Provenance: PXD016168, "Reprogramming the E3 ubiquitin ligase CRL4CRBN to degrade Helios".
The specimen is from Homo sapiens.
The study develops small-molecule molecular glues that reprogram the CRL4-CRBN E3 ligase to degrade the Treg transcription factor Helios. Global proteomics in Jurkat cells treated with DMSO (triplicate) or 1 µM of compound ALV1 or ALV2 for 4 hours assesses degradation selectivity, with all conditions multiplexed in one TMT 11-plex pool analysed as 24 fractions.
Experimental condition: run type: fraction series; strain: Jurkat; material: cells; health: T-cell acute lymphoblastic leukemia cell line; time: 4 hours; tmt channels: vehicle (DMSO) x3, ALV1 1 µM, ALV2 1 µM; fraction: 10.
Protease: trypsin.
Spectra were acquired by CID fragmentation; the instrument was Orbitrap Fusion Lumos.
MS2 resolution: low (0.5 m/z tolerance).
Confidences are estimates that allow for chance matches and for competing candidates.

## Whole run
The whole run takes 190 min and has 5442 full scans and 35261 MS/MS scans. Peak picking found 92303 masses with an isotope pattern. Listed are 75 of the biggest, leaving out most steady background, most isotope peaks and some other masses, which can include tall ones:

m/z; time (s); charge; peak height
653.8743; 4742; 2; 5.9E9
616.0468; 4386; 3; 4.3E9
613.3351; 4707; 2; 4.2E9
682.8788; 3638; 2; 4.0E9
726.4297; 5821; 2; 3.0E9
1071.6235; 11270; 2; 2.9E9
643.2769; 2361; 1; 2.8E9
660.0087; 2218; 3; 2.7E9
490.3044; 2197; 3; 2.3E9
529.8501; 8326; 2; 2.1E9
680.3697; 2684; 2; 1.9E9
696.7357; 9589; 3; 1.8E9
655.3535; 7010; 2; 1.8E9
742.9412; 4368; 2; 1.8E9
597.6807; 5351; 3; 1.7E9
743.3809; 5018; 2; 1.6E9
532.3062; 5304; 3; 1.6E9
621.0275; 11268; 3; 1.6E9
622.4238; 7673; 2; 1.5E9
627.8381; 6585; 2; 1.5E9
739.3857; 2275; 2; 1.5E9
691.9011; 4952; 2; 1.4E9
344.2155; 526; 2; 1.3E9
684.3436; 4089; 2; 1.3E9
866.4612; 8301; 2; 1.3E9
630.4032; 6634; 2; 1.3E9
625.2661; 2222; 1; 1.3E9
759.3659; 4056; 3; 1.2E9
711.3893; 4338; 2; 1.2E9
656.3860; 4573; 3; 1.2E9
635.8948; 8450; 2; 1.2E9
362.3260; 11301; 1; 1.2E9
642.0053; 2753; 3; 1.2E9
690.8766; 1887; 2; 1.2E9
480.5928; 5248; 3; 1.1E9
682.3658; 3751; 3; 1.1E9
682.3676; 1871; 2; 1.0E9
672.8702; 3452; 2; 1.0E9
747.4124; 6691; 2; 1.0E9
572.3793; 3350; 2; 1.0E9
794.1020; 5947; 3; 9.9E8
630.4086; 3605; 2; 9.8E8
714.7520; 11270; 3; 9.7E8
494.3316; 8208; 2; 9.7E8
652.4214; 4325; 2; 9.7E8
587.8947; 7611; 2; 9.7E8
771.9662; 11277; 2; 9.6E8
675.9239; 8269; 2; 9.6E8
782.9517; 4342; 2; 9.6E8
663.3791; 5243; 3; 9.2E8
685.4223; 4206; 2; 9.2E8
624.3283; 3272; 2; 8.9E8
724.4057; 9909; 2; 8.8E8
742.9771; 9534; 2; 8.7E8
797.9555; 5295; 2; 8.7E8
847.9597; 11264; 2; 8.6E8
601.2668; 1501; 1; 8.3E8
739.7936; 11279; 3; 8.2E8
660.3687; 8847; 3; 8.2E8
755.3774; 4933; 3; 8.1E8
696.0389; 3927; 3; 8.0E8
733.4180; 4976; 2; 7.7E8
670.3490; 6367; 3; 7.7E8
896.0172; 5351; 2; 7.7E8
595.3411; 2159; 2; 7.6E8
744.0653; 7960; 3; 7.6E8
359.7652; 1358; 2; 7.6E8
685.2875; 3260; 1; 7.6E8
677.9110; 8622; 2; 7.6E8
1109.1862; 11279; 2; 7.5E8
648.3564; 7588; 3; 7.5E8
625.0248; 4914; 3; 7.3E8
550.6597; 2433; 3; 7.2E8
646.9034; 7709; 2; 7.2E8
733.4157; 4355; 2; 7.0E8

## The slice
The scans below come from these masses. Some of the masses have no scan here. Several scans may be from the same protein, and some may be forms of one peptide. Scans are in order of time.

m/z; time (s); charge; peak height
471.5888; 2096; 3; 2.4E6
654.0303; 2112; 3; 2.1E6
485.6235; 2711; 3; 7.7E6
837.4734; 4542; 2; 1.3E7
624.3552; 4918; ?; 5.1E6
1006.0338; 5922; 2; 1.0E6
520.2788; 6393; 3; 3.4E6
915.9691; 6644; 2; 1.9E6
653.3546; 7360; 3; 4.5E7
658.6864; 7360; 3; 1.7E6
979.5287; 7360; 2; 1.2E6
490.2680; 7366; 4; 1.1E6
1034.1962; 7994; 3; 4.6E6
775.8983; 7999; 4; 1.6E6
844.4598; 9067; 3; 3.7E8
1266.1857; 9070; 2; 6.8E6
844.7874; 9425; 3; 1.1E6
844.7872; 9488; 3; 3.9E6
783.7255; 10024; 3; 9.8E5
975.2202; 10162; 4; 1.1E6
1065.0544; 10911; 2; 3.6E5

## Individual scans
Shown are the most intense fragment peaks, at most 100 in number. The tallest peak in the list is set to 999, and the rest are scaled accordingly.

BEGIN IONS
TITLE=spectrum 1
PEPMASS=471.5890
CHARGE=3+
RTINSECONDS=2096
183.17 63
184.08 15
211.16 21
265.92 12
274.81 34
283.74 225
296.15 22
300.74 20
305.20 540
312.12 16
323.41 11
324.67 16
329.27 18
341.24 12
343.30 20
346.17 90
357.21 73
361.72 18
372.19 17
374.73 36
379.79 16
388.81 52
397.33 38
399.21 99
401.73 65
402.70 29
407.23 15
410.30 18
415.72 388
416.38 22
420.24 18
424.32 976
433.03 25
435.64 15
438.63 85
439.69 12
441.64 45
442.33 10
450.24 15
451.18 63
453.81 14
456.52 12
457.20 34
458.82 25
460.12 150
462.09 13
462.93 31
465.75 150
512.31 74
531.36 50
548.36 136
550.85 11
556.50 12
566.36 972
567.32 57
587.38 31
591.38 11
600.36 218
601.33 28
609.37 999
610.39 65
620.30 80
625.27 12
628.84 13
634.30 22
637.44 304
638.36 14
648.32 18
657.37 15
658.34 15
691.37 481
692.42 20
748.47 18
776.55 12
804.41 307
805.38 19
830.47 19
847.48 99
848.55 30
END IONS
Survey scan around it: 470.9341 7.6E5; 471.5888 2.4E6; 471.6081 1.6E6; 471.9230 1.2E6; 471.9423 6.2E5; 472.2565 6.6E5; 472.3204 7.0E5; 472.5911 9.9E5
Best match: [+229.1629]-VSDC[+57.0215]IPLSHR
Confidence: very strong, 99%
Source protein: Unconventional myosin-Ig (MYO1G, B0I1T2)
What each peak is: y3 +SHR at 399.21, y4 +L at 512.31, y5 +P at 609.37, y5²⁺ at 305.20, b2 +[+229.1629]-VS at 416.38, b3 +D at 531.36, b4 +C[+57.0215] at 691.37, b4²⁺ at 346.17, b5 +I at 804.41, b9²⁺ at 620.30, prec-H2O³⁺ at 465.75, y5 13C at 610.39, b4 13C at 692.42, b5 13C at 805.38

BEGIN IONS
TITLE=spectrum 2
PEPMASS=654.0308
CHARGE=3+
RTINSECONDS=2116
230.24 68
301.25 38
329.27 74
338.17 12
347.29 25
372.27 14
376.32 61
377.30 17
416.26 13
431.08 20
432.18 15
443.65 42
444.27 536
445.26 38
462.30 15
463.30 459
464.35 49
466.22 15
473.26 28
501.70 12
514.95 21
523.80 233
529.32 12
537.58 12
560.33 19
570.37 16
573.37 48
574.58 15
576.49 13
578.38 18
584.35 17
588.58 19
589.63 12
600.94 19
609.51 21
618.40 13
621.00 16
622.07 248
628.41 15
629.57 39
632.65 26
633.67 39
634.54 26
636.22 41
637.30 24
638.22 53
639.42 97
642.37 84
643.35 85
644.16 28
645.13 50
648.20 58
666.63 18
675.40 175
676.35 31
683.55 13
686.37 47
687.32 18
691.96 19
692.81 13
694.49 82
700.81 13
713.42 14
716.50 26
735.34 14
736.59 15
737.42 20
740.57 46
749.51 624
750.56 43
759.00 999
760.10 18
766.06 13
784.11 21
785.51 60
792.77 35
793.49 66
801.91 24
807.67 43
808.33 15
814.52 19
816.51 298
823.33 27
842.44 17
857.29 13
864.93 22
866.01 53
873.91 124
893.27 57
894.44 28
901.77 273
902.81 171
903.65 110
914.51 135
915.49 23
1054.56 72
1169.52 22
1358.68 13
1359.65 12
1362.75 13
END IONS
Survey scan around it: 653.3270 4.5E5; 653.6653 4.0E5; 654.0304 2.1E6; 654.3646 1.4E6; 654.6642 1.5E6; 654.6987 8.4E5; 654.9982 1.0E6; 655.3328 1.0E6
Best match: [+229.1629]-VN[+0.9840]EIVETNRPDSK[+229.1629]
Confidence: very strong, 99%
Source protein: 26S proteasome non-ATPase regulatory subunit 6 (PSMD6, Q15008)
What each peak is: y1 +K[+229.1629] at 376.32, y2 +S at 463.30, y4 +PD at 675.40, y6²⁺ +NR at 473.26, y7²⁺ +T at 523.80, y10²⁺ +IVE at 694.49, y11²⁺ +E at 759.00, y12²⁺ +N[+0.9840] at 816.51, b1 +[+229.1629]-V at 329.27, b2 +N[+0.9840] at 444.27, b3 +E at 573.37, b4 +I at 686.37, b5 +V at 785.51, b6 +E at 914.51, b9²⁺ +TNR at 643.35, b11²⁺ +PD at 749.51, a1 at 301.25, y1 13C at 377.30, y4 13C at 676.35, b4 13C at 687.32, b6 13C at 915.49

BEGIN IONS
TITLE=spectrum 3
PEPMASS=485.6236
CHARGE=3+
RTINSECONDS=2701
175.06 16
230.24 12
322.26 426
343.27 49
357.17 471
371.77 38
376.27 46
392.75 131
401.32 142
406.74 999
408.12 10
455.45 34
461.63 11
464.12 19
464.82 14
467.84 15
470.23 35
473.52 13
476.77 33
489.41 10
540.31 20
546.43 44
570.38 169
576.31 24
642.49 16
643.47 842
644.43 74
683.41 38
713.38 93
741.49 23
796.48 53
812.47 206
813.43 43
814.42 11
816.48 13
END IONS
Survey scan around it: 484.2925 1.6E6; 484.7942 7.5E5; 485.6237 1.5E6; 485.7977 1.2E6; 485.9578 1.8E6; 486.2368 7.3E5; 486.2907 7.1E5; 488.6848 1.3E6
Best match: [+229.1629]-SVC[+57.0215]HVPGLK[+229.1629]
Confidence: very strong, 99%
Source protein: E3 ubiquitin-protein ligase TRIM21 (TRIM21, P19474)
What each peak is: y1 +K[+229.1629] at 376.27, y2 +L at 489.41, y3 +G at 546.43, y4 +P at 643.47, y4²⁺ at 322.26, y5²⁺ +V at 371.77, b3 +[+229.1629]-SVC[+57.0215] at 576.31, b4 +H at 713.38, b4²⁺ at 357.17, b5 +V at 812.47, b5²⁺ at 406.74, b6²⁺ +P at 455.45, y4 13C at 644.43, b5 13C at 813.43

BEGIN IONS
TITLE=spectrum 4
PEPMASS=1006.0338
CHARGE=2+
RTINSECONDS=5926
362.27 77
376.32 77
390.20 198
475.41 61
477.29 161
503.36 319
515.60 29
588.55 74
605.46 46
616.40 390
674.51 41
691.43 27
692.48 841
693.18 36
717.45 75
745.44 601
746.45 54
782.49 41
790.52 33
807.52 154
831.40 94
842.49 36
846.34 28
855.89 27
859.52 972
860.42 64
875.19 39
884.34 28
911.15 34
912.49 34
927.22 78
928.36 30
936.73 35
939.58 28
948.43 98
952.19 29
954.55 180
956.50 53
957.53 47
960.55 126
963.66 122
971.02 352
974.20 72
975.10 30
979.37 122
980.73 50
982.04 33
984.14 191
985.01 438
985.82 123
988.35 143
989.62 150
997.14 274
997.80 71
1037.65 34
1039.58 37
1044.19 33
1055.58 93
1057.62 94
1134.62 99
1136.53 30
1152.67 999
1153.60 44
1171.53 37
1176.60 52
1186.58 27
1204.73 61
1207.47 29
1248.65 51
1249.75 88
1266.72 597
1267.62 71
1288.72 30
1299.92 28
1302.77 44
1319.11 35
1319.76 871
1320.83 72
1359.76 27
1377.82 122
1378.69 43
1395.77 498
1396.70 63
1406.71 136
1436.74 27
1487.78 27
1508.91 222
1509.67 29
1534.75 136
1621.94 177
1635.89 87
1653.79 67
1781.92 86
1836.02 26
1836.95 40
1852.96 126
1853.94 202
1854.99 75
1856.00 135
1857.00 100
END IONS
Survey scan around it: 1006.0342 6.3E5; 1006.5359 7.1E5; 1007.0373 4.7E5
Best match: [+229.1629]-C[+57.0215]LIENPTFDSQTK[+229.1629]
Confidence: very strong, 99%
Source protein: DNA topoisomerase 2-beta (TOP2B, Q02880)
What each peak is: y1 +K[+229.1629] at 376.32, y2 +T at 477.29, y3 +Q at 605.46, y4 +S at 692.48, y5 +D at 807.52, y6 +F at 954.55, y7 +T at 1055.58, y8 +P at 1152.67, y9 +N at 1266.72, y10 +E at 1395.77, y11 +I at 1508.91, y12 +L at 1621.94, b1 +[+229.1629]-C[+57.0215] at 390.20, b2 +L at 503.36, b3 +I at 616.40, b4 +E at 745.44, b5 +N at 859.52, b6 +P at 956.50, b7 +T at 1057.62, b8 +F at 1204.73, b9 +D at 1319.76, b10 +S at 1406.71, b11 +Q at 1534.75, b12 +T at 1635.89, y4-H2O at 674.51, y5-NH3 at 790.52, y7-H2O at 1037.65, y8-H2O at 1134.62, y9-H2O at 1248.65, y9-NH3 at 1249.75, y10-H2O at 1377.82, b5-NH3 at 842.49, b6-NH3 at 939.58, b7-H2O at 1039.58, b8-H2O at 1186.58, b9-NH3 at 1302.77, a1 at 362.27, a2 at 475.41, a4 at 717.45, prec-H2O²⁺ at 997.14, b4 13C at 746.45, b5 13C at 860.42, y8 13C at 1153.60, y9 13C at 1267.62, b9 13C at 1320.83, y10 13C at 1396.70

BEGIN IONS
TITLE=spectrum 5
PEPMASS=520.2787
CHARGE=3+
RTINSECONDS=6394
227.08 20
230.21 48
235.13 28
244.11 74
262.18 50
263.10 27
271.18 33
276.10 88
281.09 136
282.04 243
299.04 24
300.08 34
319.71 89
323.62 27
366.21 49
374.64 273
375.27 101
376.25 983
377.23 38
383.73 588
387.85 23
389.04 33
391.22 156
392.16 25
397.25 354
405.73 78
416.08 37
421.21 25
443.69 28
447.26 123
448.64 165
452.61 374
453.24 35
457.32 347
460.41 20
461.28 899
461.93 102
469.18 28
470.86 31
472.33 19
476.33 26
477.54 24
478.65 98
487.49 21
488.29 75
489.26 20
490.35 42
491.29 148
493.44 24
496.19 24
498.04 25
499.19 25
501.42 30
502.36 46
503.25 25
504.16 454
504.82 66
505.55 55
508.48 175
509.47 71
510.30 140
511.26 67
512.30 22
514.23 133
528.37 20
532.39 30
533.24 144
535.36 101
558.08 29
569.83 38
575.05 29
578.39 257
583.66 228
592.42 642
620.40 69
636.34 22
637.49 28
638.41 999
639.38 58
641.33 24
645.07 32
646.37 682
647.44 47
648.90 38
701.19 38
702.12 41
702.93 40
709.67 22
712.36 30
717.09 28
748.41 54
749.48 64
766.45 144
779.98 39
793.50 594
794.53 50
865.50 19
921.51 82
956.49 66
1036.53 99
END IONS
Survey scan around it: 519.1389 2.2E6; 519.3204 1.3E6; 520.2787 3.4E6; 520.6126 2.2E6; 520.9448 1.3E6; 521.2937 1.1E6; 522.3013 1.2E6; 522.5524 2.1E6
Best match: NRDFLFQDFK[+229.1629]
Confidence: very strong, 99%
Source protein: Unconventional myosin-Ig (MYO1G, B0I1T2)
What each peak is: y1 +K[+229.1629] at 376.25, y3 +DF at 638.41, y3²⁺ at 319.71, y4 +Q at 766.45, y4²⁺ at 383.73, y5²⁺ +F at 457.32, b2 +NR at 271.18, b4 +DF at 533.24, b5 +L at 646.37, b6 +F at 793.50, b6²⁺ at 397.25, b7 +Q at 921.51, b7²⁺ at 461.28, b8 +D at 1036.53, b9²⁺ +F at 592.42, y3-H2O at 620.40, y4-H2O at 748.41, y7-H2O²⁺ at 578.39, y1 13C at 377.23, y3 13C at 639.38, b5 13C at 647.44, b6 13C at 794.53

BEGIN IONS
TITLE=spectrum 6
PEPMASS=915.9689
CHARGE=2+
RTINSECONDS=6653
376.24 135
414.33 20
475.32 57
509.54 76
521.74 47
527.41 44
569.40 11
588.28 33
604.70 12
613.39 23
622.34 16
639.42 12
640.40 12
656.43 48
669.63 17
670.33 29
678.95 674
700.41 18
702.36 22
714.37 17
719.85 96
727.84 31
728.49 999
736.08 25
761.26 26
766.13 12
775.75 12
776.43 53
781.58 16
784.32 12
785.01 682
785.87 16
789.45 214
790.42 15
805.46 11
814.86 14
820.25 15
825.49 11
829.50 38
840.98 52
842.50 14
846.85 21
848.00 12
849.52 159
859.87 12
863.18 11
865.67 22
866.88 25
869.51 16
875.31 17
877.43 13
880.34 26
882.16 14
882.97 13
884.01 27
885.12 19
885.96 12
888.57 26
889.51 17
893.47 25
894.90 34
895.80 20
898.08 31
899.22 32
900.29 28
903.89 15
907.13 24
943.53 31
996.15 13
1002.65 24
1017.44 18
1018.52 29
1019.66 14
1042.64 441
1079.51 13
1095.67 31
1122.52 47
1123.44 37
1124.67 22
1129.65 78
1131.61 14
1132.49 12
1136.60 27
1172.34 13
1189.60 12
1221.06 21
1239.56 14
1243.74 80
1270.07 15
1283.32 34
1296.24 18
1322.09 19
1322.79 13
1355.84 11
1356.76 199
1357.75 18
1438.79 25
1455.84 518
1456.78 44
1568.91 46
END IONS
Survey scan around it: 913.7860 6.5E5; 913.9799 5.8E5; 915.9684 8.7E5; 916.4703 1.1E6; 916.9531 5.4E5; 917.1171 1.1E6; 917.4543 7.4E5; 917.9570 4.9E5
Best match: [+229.1629]-VENQENVSNLVIED
Confidence: very strong, 99%
Source protein: Adenylyl cyclase-associated protein 1 (CAP1, Q01518)
What each peak is: y3 +IED at 376.24, y4 +V at 475.32, y5 +L at 588.28, y6 +N at 702.36, y7 +S at 789.45, y8 +V at 888.57, y9 +N at 1002.65, b5 at 829.50, b6 +N at 943.53, b7 +V at 1042.64, b8 +S at 1129.65, b9 +N at 1243.74, b10 +L at 1356.76, b11 +V at 1455.84, b12 +I at 1568.91, b11-NH3 at 1438.79, prec-H2O²⁺ at 907.13, y7 13C at 790.42, y8 13C at 889.51, b10 13C at 1357.75, b11 13C at 1456.78

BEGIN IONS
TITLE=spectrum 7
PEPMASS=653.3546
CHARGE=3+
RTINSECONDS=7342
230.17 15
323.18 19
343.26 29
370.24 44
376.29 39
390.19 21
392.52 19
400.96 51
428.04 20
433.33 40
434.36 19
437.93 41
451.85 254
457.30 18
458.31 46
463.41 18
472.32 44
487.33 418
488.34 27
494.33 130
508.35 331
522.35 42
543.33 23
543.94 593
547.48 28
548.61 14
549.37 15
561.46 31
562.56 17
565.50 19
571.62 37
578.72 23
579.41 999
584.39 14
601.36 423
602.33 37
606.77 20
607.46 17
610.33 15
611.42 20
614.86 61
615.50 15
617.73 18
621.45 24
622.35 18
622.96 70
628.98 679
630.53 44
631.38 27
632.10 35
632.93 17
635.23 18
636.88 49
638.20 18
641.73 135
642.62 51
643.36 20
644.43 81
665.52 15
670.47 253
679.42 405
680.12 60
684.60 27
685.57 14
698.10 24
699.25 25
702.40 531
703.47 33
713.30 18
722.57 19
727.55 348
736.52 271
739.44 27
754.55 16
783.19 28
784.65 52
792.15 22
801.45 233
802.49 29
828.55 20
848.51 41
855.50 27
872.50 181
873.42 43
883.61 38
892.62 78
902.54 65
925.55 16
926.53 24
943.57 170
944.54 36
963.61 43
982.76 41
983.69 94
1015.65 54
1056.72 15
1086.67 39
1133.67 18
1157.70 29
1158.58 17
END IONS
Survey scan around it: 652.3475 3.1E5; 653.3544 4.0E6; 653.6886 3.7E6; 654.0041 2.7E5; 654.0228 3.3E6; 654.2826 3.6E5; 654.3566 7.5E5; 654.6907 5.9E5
Best match: [+229.1629]-HIMQYIAAVTNPSQR
Confidence: very strong, 99%
Source protein: Unconventional myosin-Ig (MYO1G, B0I1T2)
What each peak is: y3 +SQR at 390.19, y4 +P at 487.33, y5 +N at 601.36, y6 +T at 702.40, y7 +V at 801.45, y8 +A at 872.50, y9 +A at 943.57, y9²⁺ at 472.32, b3 +[+229.1629]-HIM at 611.42, b4 +Q at 739.44, b4²⁺ at 370.24, b5 +Y at 902.54, b5²⁺ at 451.85, b6 +I at 1015.65, b6²⁺ at 508.35, b7 +A at 1086.67, b7²⁺ at 543.94, b8 +A at 1157.70, b8²⁺ at 579.41, b9²⁺ +V at 628.98, b10²⁺ +T at 679.42, b11²⁺ +N at 736.52, b14²⁺ +PSQ at 892.62, y8-NH3 at 855.50, y9-NH3 at 926.53, b10-H2O²⁺ at 670.47, b11-H2O²⁺ at 727.55, y4 13C at 488.34, y5 13C at 602.33, y6 13C at 703.47, y7 13C at 802.49, y8 13C at 873.42, y9 13C at 944.54, b8 13C at 1158.58

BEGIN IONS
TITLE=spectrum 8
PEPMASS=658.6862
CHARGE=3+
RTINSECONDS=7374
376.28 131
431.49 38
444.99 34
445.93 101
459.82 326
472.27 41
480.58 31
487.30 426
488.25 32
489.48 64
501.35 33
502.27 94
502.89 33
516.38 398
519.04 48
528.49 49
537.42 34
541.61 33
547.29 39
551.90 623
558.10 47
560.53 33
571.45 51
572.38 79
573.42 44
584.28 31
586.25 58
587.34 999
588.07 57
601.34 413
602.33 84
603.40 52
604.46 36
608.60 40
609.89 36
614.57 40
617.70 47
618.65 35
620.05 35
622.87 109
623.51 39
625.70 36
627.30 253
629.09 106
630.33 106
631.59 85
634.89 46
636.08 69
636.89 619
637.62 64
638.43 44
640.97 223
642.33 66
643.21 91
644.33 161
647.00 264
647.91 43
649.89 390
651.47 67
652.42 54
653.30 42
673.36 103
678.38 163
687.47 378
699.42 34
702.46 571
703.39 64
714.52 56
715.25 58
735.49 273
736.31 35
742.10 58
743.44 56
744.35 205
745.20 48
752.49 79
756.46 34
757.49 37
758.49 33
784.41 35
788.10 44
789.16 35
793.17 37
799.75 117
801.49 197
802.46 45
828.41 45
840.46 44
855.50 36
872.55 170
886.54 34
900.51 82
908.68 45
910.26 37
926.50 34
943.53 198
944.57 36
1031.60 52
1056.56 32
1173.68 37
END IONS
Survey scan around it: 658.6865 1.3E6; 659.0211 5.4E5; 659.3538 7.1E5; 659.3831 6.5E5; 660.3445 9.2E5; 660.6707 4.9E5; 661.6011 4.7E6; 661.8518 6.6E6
Relative to scan 7, the neutral mass is about 15.99 Da heavier. The peaks in common include that scan's y4, y5, y6, y7, y8, y9 and y9²⁺. Shifted by that mass, divided by the ion's charge: scan 7's b3 to 627.30, b5²⁺ to 459.82, b6 to 1031.60, b6²⁺ to 516.38, b7²⁺ to 551.90.
Best match: [+229.1629]-HIM[+15.9949]QYIAAVTNPSQR
Confidence: very strong, 99%
Source protein: Unconventional myosin-Ig (MYO1G, B0I1T2)
What each peak is: y4 at 487.30, y5 +N at 601.34, y6 +T at 702.46, y7 +V at 801.49, y8 +A at 872.55, y9 +A at 943.53, y9²⁺ at 472.27, y10 +I at 1056.56, b3 +[+229.1629]-HIM[+15.9949] at 627.30, b5²⁺ +QY at 459.82, b6 +I at 1031.60, b6²⁺ at 516.38, b7²⁺ +A at 551.90, b8 +A at 1173.68, b8²⁺ at 587.34, b9²⁺ +V at 636.89, b10²⁺ +T at 687.47, b11²⁺ +N at 744.35, b10-H2O²⁺ at 678.38, b11-H2O²⁺ at 735.49, b14²⁺ or b5-H2O at 900.51, y4 13C at 488.25, y5 13C at 602.33, y6 13C at 703.39, y7 13C at 802.46, y9 13C at 944.57

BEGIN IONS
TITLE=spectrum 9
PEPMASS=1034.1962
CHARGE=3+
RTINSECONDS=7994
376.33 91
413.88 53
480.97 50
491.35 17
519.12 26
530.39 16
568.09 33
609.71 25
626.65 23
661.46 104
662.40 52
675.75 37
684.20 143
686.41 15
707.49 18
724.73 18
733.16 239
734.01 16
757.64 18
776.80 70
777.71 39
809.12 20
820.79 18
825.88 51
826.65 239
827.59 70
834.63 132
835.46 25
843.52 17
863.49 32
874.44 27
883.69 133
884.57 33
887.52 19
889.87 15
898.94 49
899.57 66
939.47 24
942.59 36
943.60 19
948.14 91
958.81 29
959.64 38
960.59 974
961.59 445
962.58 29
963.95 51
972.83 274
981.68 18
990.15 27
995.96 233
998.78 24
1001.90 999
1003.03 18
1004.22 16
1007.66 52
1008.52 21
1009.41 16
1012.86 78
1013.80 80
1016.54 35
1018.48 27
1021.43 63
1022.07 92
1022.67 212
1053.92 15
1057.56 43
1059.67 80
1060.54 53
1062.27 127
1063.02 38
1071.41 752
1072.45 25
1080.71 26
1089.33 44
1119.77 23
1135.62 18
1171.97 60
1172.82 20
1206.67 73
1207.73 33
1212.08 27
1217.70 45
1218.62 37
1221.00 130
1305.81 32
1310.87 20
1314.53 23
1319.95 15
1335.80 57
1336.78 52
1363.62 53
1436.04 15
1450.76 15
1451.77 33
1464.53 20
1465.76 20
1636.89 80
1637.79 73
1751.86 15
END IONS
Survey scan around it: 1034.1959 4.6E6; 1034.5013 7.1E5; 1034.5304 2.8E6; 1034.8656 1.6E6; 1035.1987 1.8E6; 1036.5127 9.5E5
Best match: [+229.1629]-VK[+229.1629]AS[+79.9663]PITNDGEDEFVPSDGLDK[+229.1629]
Confidence: strong, 85%
Other candidates: [+229.1629]-VK[+229.1629]ASPIT[+79.9663]NDGEDEFVPSDGLDK[+229.1629], very weak, 5%
Too few site-determining ions to place the modification firmly.
Source protein: DNA topoisomerase 2-beta (TOP2B, Q02880)
What each peak is (top candidate): y1 +K[+229.1629] at 376.33, y2 +D at 491.35, y4 +GL at 661.46, y6 +SD at 863.49, y7 +P at 960.59, y7²⁺ at 480.97, y8 +V at 1059.67, y9 +F at 1206.67, y10 +E at 1335.80, y11 +D at 1450.76, y13 +GE at 1636.89, y14 +D at 1751.86, b3 +[+229.1629]-VK[+229.1629]A at 757.64, b6²⁺ +S[+79.9663]PI at 568.09, b9²⁺ +TND at 733.16, b12²⁺ +GED at 883.69, b13²⁺ +E at 948.14, b15²⁺ +FV at 1071.41, b16²⁺ +P at 1119.77, b18²⁺ +SD at 1221.00, b20²⁺ +GL at 1305.81, y7-H2O at 942.59, b4-H3PO4 at 826.65, b4-H3PO4²⁺ at 413.88, b6-H3PO4²⁺ at 519.12, b7-H2O at 1217.70, b8-H3PO4²⁺ at 626.65, b9-H3PO4²⁺ at 684.20, b12-H3PO4²⁺ at 834.63, b13-H3PO4²⁺ at 898.94, b14-H3PO4²⁺ at 972.83, b15-H2O²⁺ at 1062.27, prec-H3PO4³⁺ at 1001.90, y4 13C at 662.40, b4-H3PO4 13C at 827.59, y7-H2O 13C at 943.60, y7 13C at 961.59, y8 13C at 1060.54, b7-H2O 13C at 1218.62, y10 13C at 1336.78, y13 13C at 1637.79

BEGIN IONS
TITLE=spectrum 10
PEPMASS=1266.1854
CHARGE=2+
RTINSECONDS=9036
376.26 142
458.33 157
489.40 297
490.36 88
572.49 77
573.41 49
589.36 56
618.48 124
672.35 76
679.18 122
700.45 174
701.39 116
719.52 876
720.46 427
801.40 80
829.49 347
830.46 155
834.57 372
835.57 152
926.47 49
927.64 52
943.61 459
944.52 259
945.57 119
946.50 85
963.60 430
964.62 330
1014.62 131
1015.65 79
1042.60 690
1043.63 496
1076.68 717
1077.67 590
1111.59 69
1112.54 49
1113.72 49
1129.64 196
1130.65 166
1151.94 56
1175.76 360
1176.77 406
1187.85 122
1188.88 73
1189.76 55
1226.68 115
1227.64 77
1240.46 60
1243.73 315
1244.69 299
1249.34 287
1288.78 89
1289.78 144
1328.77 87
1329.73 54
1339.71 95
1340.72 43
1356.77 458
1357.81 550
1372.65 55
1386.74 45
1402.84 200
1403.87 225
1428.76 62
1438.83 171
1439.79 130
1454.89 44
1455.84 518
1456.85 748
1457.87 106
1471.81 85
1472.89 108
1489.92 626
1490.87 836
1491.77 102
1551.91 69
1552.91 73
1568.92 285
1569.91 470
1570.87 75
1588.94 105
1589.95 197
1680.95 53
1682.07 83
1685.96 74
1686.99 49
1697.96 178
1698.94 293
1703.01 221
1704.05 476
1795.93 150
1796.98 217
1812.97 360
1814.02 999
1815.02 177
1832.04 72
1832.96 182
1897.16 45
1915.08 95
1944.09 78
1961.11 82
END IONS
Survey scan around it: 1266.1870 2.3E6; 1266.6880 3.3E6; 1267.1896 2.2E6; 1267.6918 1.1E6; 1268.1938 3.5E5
Compared with scan 6, this peptide measures about 700.43 Da heavier. The peaks in common include that scan's b5, b6, b7, b8, b9, b10, b11 and b12. Shifted by that mass: that scan's y3 to 1076.68 (y7 here), y4 to 1175.76 (y8 here), y5 to 1288.78 (y9 here), y6 to 1402.84 (y10 here), y7 to 1489.92 (y11 here).
Best match: [+229.1629]-VENQENVSNLVIEDTELK[+229.1629]
Confidence: very strong, 99%
Source protein: Adenylyl cyclase-associated protein 1 (CAP1, Q01518)
What each peak is: y1 +K[+229.1629] at 376.26, y2 +L at 489.40, y3 +E at 618.48, y4 +T at 719.52, y5 +D at 834.57, y6 +E at 963.60, y7 +I at 1076.68, y8 +V at 1175.76, y9 +L at 1288.78, y10 +N at 1402.84, y11 +S at 1489.92, y12 +V at 1588.94, y13 +N at 1703.01, y14 +E at 1832.04, b2 +[+229.1629]-VE at 458.33, b3 +N at 572.49, b4 +Q at 700.45, b5 +E at 829.49, b6 +N at 943.61, b7 +V at 1042.60, b8 +S at 1129.64, b9 +N at 1243.73, b10 +L at 1356.77, b11 +V at 1455.84, b12 +I at 1568.92, b13 +E at 1697.96, b14 +D at 1812.97, y11-H2O at 1471.81, y11-NH3 at 1472.89, y13-NH3 at 1685.96, b6-NH3 at 926.47, b8-H2O at 1111.59, b9-NH3 at 1226.68, b10-NH3 at 1339.71, b11-NH3 at 1438.83, b12-NH3 at 1551.91, b13-NH3 at 1680.95, b14-NH3 at 1795.93, b15-NH3 at 1897.16, a4 at 672.35, a7 at 1014.62, a10 at 1328.77, y2 13C at 490.36, y4 13C at 720.46, b5 13C at 830.46, y5 13C at 835.57, b6 13C at 944.52, y6 13C at 964.62, b7 13C at 1043.63, y7 13C at 1077.67, b8 13C at 1130.65, b9-NH3 13C at 1227.64, b9 13C at 1244.69, b10-NH3 13C at 1340.72, b11-NH3 13C at 1439.79, b12-NH3 13C at 1552.91, y13-NH3 13C at 1686.99

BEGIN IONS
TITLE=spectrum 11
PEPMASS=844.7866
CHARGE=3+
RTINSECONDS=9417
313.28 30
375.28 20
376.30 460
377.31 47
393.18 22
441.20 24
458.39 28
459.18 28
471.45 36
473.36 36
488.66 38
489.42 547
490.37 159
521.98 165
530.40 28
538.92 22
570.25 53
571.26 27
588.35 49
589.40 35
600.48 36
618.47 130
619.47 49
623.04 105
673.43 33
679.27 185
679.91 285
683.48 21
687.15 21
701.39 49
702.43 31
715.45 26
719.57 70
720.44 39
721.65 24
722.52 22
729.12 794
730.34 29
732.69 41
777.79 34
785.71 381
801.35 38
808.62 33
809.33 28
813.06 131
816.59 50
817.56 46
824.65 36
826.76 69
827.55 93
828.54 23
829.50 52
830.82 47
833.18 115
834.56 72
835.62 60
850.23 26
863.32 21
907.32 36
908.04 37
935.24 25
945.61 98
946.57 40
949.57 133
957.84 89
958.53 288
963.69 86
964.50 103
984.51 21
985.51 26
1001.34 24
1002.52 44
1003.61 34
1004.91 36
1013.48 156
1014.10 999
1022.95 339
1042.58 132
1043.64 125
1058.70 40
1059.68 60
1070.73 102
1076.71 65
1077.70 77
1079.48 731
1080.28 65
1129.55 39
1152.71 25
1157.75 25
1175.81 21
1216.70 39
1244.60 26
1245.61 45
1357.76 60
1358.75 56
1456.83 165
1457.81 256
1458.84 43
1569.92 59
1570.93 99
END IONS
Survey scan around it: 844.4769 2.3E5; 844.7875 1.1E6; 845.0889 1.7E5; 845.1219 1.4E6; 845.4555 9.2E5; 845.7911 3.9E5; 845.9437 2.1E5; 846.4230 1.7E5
Compared with scan 10, the neutral mass is about 0.98 Da heavier. Shared peaks include scan 10's y1, y2, y3, y4, y5, y6, y7 and y8.
Best match: [+229.1629]-VENQENVSN[+0.9840]LVIEDTELK[+229.1629]
Confidence: strong, 85%
Other candidates: [+229.1629]-VENQEN[+0.9840]VSNLVIEDTELK[+229.1629], very weak, 5%; [+229.1629]-VEN[+0.9840]QENVSNLVIEDTELK[+229.1629], very weak, 5%
Too few site-determining ions to place the modification firmly.
Source protein: Adenylyl cyclase-associated protein 1 (CAP1, Q01518)
What each peak is (top candidate): y1 +K[+229.1629] at 376.30, y2 +L at 489.42, y3 +E at 618.47, y4 +T at 719.57, y5 +D at 834.56, y6 +E at 963.69, y7 +I at 1076.71, y8 +V at 1175.81, b2 +[+229.1629]-VE at 458.39, b5 +NQE at 829.50, b7 +NV at 1042.58, b7²⁺ at 521.98, b8 +S at 1129.55, b9 +N[+0.9840] at 1244.60, b9²⁺ at 623.04, b10 +L at 1357.76, b10²⁺ at 679.27, b11 +V at 1456.83, b11²⁺ at 729.12, b12 +I at 1569.92, b12²⁺ at 785.71, b15²⁺ +EDT at 957.84, b16²⁺ +E at 1022.95, b17²⁺ +L at 1079.48, y2-H2O at 471.45, y3-H2O at 600.48, y5-H2O at 816.59, y6-H2O at 945.61, y7-H2O at 1058.70, y8-H2O at 1157.75, b16-H2O²⁺ at 1013.48, y1 13C at 377.31, y2 13C at 490.37, y3 13C at 619.47, y4 13C at 720.44, b10 13C at 1358.75

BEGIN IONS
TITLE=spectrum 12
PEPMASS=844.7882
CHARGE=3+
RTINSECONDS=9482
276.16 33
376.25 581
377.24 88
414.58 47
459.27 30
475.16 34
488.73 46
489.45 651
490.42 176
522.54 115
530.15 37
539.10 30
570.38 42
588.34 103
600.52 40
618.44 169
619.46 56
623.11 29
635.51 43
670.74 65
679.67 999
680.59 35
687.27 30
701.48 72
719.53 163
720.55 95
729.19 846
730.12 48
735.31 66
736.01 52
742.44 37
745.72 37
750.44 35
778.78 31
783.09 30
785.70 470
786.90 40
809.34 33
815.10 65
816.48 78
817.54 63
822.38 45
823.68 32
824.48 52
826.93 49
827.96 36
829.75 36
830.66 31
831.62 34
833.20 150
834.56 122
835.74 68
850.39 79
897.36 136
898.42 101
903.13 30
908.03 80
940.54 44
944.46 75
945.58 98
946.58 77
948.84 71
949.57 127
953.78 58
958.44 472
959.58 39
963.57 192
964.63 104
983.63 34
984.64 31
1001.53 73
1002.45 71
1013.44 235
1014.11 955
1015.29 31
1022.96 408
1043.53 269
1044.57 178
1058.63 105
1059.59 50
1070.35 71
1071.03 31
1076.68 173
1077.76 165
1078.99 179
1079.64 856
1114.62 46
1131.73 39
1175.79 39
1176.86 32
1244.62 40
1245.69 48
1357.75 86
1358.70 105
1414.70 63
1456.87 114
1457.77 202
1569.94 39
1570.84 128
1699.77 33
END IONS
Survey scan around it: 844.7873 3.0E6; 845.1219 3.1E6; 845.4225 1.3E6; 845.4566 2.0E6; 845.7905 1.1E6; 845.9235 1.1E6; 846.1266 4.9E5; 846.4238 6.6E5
Same precursor as scan 11. A modification may sit on another residue here, which would move the fragments between the two sites. The peaks in common include scan 11's y1, y2, y3, y4, y5, y6, y7 and y8.
Best match: [+229.1629]-VEN[+0.9840]QENVSNLVIEDTELK[+229.1629]
Confidence: weak, 55%
Other candidates: [+229.1629]-VENQ[+0.9840]ENVSNLVIEDTELK[+229.1629], very weak, 15%; [+229.1629]-VENQEN[+0.9840]VSNLVIEDTELK[+229.1629], very weak, 15%
Too few site-determining ions to place the modification firmly.
Source protein: Adenylyl cyclase-associated protein 1 (CAP1, Q01518)
What each peak is (top candidate): y1 +K[+229.1629] at 376.25, y2 +L at 489.45, y3 +E at 618.44, y4 +T at 719.53, y5 +D at 834.56, y6 +E at 963.57, y7 +I at 1076.68, y8 +V at 1175.79, y8²⁺ at 588.34, y11²⁺ +SNL at 745.72, b6 at 944.46, b7 +V at 1043.53, b7²⁺ at 522.54, b9 +SN at 1244.62, b10 +L at 1357.75, b10²⁺ at 679.67, b11 +V at 1456.87, b11²⁺ at 729.19, b12 +I at 1569.94, b12²⁺ at 785.70, b15²⁺ +EDT at 958.44, b16²⁺ +E at 1022.96, b17²⁺ +L at 1078.99, y3-H2O at 600.52, y5-H2O at 816.48, y6-H2O at 945.58, y7-H2O at 1058.63, y1 13C at 377.24, y2 13C at 490.42, y3 13C at 619.46, y4 13C at 720.55, y5 13C at 835.74, y6 13C at 964.63, b7 13C at 1044.57, y8 13C at 1176.86

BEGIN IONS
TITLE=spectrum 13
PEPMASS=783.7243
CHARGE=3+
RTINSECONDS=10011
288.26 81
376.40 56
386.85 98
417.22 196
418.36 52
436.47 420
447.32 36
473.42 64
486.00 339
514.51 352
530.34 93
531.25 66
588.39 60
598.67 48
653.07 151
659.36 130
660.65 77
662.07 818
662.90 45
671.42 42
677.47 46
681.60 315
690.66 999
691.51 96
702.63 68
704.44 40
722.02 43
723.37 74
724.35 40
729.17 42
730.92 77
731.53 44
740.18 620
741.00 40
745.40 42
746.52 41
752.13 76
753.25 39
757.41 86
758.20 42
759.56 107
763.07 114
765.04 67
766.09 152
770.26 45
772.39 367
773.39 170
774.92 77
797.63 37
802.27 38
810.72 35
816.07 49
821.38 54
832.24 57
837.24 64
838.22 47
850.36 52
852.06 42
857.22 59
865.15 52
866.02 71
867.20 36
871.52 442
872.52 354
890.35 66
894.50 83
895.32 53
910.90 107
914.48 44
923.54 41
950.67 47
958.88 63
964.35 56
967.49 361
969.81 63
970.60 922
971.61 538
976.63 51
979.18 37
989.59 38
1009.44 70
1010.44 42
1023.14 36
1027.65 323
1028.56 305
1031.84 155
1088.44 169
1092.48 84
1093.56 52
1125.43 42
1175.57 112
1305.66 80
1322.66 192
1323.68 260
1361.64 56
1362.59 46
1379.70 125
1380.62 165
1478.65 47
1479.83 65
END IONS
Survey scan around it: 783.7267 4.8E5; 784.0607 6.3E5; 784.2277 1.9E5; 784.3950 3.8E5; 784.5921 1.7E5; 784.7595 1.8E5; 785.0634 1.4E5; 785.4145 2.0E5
Best match: [+229.1629]-EGDQLVVGPTDDGC[+57.0215]FLELR
Confidence: very strong, 99%
Source protein: GTP-binding protein 2 (GTPBP2, Q9BX10)
What each peak is: y2 +LR at 288.26, y3 +E at 417.22, y4 +L at 530.34, y5 +F at 677.47, y7 +GC[+57.0215] at 894.50, y8 +D at 1009.44, y11 +PTD at 1322.66, y11²⁺ at 662.07, y12 +G at 1379.70, y12²⁺ at 690.66, y13 +V at 1478.65, y13²⁺ at 740.18, b4 at 659.36, b5 +L at 772.39, b5²⁺ at 386.85, b6 +V at 871.52, b6²⁺ at 436.47, b7 +V at 970.60, b7²⁺ at 486.00, b8 +G at 1027.65, b8²⁺ at 514.51, b15²⁺ at 910.90, b17²⁺ +LE at 1031.84, b18²⁺ +L at 1088.44, y11-NH3 at 1305.66, y11-H2O²⁺ at 653.07, y12-H2O at 1361.64, b11-NH3 at 1323.68, y3 13C at 418.36, b5 13C at 773.39, y7 13C at 895.32, b7 13C at 971.61, y8 13C at 1010.44, y12-H2O 13C at 1362.59

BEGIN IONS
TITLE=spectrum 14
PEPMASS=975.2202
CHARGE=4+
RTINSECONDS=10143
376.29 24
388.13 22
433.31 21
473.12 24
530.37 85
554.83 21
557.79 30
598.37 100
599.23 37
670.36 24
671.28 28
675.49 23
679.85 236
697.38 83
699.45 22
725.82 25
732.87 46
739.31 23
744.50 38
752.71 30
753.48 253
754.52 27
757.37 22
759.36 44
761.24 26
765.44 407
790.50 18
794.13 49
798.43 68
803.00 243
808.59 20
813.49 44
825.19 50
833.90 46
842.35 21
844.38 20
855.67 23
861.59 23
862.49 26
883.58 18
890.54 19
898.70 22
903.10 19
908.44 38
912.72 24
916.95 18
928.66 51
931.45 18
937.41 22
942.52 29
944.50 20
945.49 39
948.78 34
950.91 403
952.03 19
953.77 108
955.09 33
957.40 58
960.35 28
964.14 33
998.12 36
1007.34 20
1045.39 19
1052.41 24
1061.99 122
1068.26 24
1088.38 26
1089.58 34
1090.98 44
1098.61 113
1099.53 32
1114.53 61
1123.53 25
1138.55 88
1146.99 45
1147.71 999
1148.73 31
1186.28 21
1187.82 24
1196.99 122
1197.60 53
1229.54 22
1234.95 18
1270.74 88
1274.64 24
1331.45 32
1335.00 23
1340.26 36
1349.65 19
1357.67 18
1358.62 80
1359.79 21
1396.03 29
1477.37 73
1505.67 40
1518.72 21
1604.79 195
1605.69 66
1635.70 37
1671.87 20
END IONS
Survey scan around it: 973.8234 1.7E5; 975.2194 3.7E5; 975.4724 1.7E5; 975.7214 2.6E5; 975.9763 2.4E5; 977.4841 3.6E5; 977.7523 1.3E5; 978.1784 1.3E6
Best match: [+229.1629]-ASPITNDGEDEFVPSDGLDK[+229.1629]DEYTFS[+79.9663]PGK[+229.1629]
Confidence: very strong, 98%
Source protein: DNA topoisomerase 2-beta (TOP2B, Q02880)
What each peak is: y1 +K[+229.1629] at 376.29, y2 +G at 433.31, y3 +P at 530.37, y4 +S[+79.9663] at 697.38, y5 +F at 844.38, y6 +T at 945.49, y7²⁺ +Y at 554.83, y16²⁺ at 1147.71, y16³⁺ at 765.44, y17²⁺ +V at 1196.99, y18²⁺ +F at 1270.74, b4 at 598.37, b5 +T at 699.45, b6 +N at 813.49, b9 +DGE at 1114.53, b10 +D at 1229.54, b11 +E at 1358.62, b11²⁺ at 679.85, b12 +F at 1505.67, b12²⁺ at 753.48, b13 +V at 1604.79, b13²⁺ at 803.00, y16-H3PO4²⁺ at 1098.61, b26-H3PO4²⁺ at 1635.70, prec-H3PO4⁴⁺ at 950.91, b4 13C at 599.23, b11 13C at 1359.79, b13 13C at 1605.69

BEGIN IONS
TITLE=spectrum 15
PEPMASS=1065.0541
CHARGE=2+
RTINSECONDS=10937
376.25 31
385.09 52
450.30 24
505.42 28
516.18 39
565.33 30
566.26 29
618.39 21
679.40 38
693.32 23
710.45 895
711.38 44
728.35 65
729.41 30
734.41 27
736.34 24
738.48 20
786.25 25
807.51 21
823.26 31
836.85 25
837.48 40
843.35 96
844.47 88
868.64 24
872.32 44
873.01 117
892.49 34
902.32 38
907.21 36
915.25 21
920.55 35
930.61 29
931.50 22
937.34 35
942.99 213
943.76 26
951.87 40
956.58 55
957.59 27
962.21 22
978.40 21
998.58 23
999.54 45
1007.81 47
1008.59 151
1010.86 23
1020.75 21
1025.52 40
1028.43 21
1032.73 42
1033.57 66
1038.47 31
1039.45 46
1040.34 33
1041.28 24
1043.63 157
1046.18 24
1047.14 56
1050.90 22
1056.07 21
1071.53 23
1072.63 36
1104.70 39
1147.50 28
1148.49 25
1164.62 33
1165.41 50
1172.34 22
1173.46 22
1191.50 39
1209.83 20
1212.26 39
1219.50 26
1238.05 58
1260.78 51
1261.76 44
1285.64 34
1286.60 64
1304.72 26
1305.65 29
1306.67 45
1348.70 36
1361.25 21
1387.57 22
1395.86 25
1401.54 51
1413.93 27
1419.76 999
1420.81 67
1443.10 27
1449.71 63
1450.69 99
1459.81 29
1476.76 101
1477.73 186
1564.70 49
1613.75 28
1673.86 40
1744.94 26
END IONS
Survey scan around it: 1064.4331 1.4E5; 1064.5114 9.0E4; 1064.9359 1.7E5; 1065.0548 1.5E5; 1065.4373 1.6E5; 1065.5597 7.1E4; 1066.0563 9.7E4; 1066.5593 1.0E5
Best match: [+229.1629]-GLC[+57.0215]SSWLASLDPGQGPVR
Confidence: strong, 90%
Source protein: NADPH-dependent diflavin oxidoreductase 1 (NDOR1, Q9UHB4)
What each peak is: y7 at 710.45, y10 +SLD at 1025.52, y12 +LA at 1209.83, y13 +W at 1395.86, b5 at 734.41, b7 +WL at 1033.57, b8 +A at 1104.70, b10 +SL at 1304.72, b11 +D at 1419.76, y8-H2O at 807.51, y10-NH3 at 1008.59, a6 at 892.49, y7 13C at 711.38, b11 13C at 1420.81

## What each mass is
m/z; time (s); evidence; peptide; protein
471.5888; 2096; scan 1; [+229.1629]-VSDC[+57.0215]IPLSHR; MYO1G
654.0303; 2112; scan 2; [+229.1629]-VN[+0.9840]EIVETNRPDSK[+229.1629]; PSMD6
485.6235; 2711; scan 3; [+229.1629]-SVC[+57.0215]HVPGLK[+229.1629]; TRIM21
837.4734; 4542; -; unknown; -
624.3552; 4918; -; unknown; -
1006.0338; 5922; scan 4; [+229.1629]-C[+57.0215]LIENPTFDSQTK[+229.1629]; TOP2B
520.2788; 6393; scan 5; NRDFLFQDFK[+229.1629]; MYO1G
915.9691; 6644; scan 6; [+229.1629]-VENQENVSNLVIED; CAP1
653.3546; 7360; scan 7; [+229.1629]-HIMQYIAAVTNPSQR; MYO1G
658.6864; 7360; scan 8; [+229.1629]-HIM[+15.9949]QYIAAVTNPSQR; MYO1G
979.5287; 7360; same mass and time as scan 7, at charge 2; [+229.1629]-HIMQYIAAVTNPSQR; MYO1G
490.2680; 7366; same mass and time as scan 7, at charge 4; [+229.1629]-HIMQYIAAVTNPSQR; MYO1G
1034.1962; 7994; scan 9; [+229.1629]-VK[+229.1629]AS[+79.9663]PITNDGEDEFVPSDGLDK[+229.1629] (site uncertain); TOP2B
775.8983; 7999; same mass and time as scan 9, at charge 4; [+229.1629]-VK[+229.1629]AS[+79.9663]PITNDGEDEFVPSDGLDK[+229.1629] (site uncertain); TOP2B
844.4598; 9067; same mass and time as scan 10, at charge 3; [+229.1629]-VENQENVSNLVIEDTELK[+229.1629]; CAP1
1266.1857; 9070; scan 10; [+229.1629]-VENQENVSNLVIEDTELK[+229.1629]; CAP1
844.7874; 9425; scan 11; [+229.1629]-VENQENVSN[+0.9840]LVIEDTELK[+229.1629] (site uncertain); CAP1
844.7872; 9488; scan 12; [+229.1629]-VEN[+0.9840]QENVSNLVIEDTELK[+229.1629] (site uncertain); CAP1
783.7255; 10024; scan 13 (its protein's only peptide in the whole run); [+229.1629]-EGDQLVVGPTDDGC[+57.0215]FLELR; GTPBP2 (rests on one peptide)
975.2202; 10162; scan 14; [+229.1629]-ASPITNDGEDEFVPSDGLDK[+229.1629]DEYTFS[+79.9663]PGK[+229.1629]; TOP2B
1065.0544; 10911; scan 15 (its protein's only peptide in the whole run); [+229.1629]-GLC[+57.0215]SSWLASLDPGQGPVR; NDOR1 (rests on one peptide)

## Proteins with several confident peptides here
- Scans 1, 5, 7 and 8: 3 peptides of Unconventional myosin-Ig (MYO1G, B0I1T2). These scans cover residues 114-128, 535-544 and 976-985 of its 1018 residues.
- Scans 4, 9 and 14: 3 peptides of DNA topoisomerase 2-beta (TOP2B, Q02880). These scans cover residues 387-399 and 1397-1427 of its 1626 residues.
- Scans 6, 10, 11 and 12: 2 peptides of Adenylyl cyclase-associated protein 1 (CAP1, Q01518). These scans cover residues 331-348 of its 475 residues.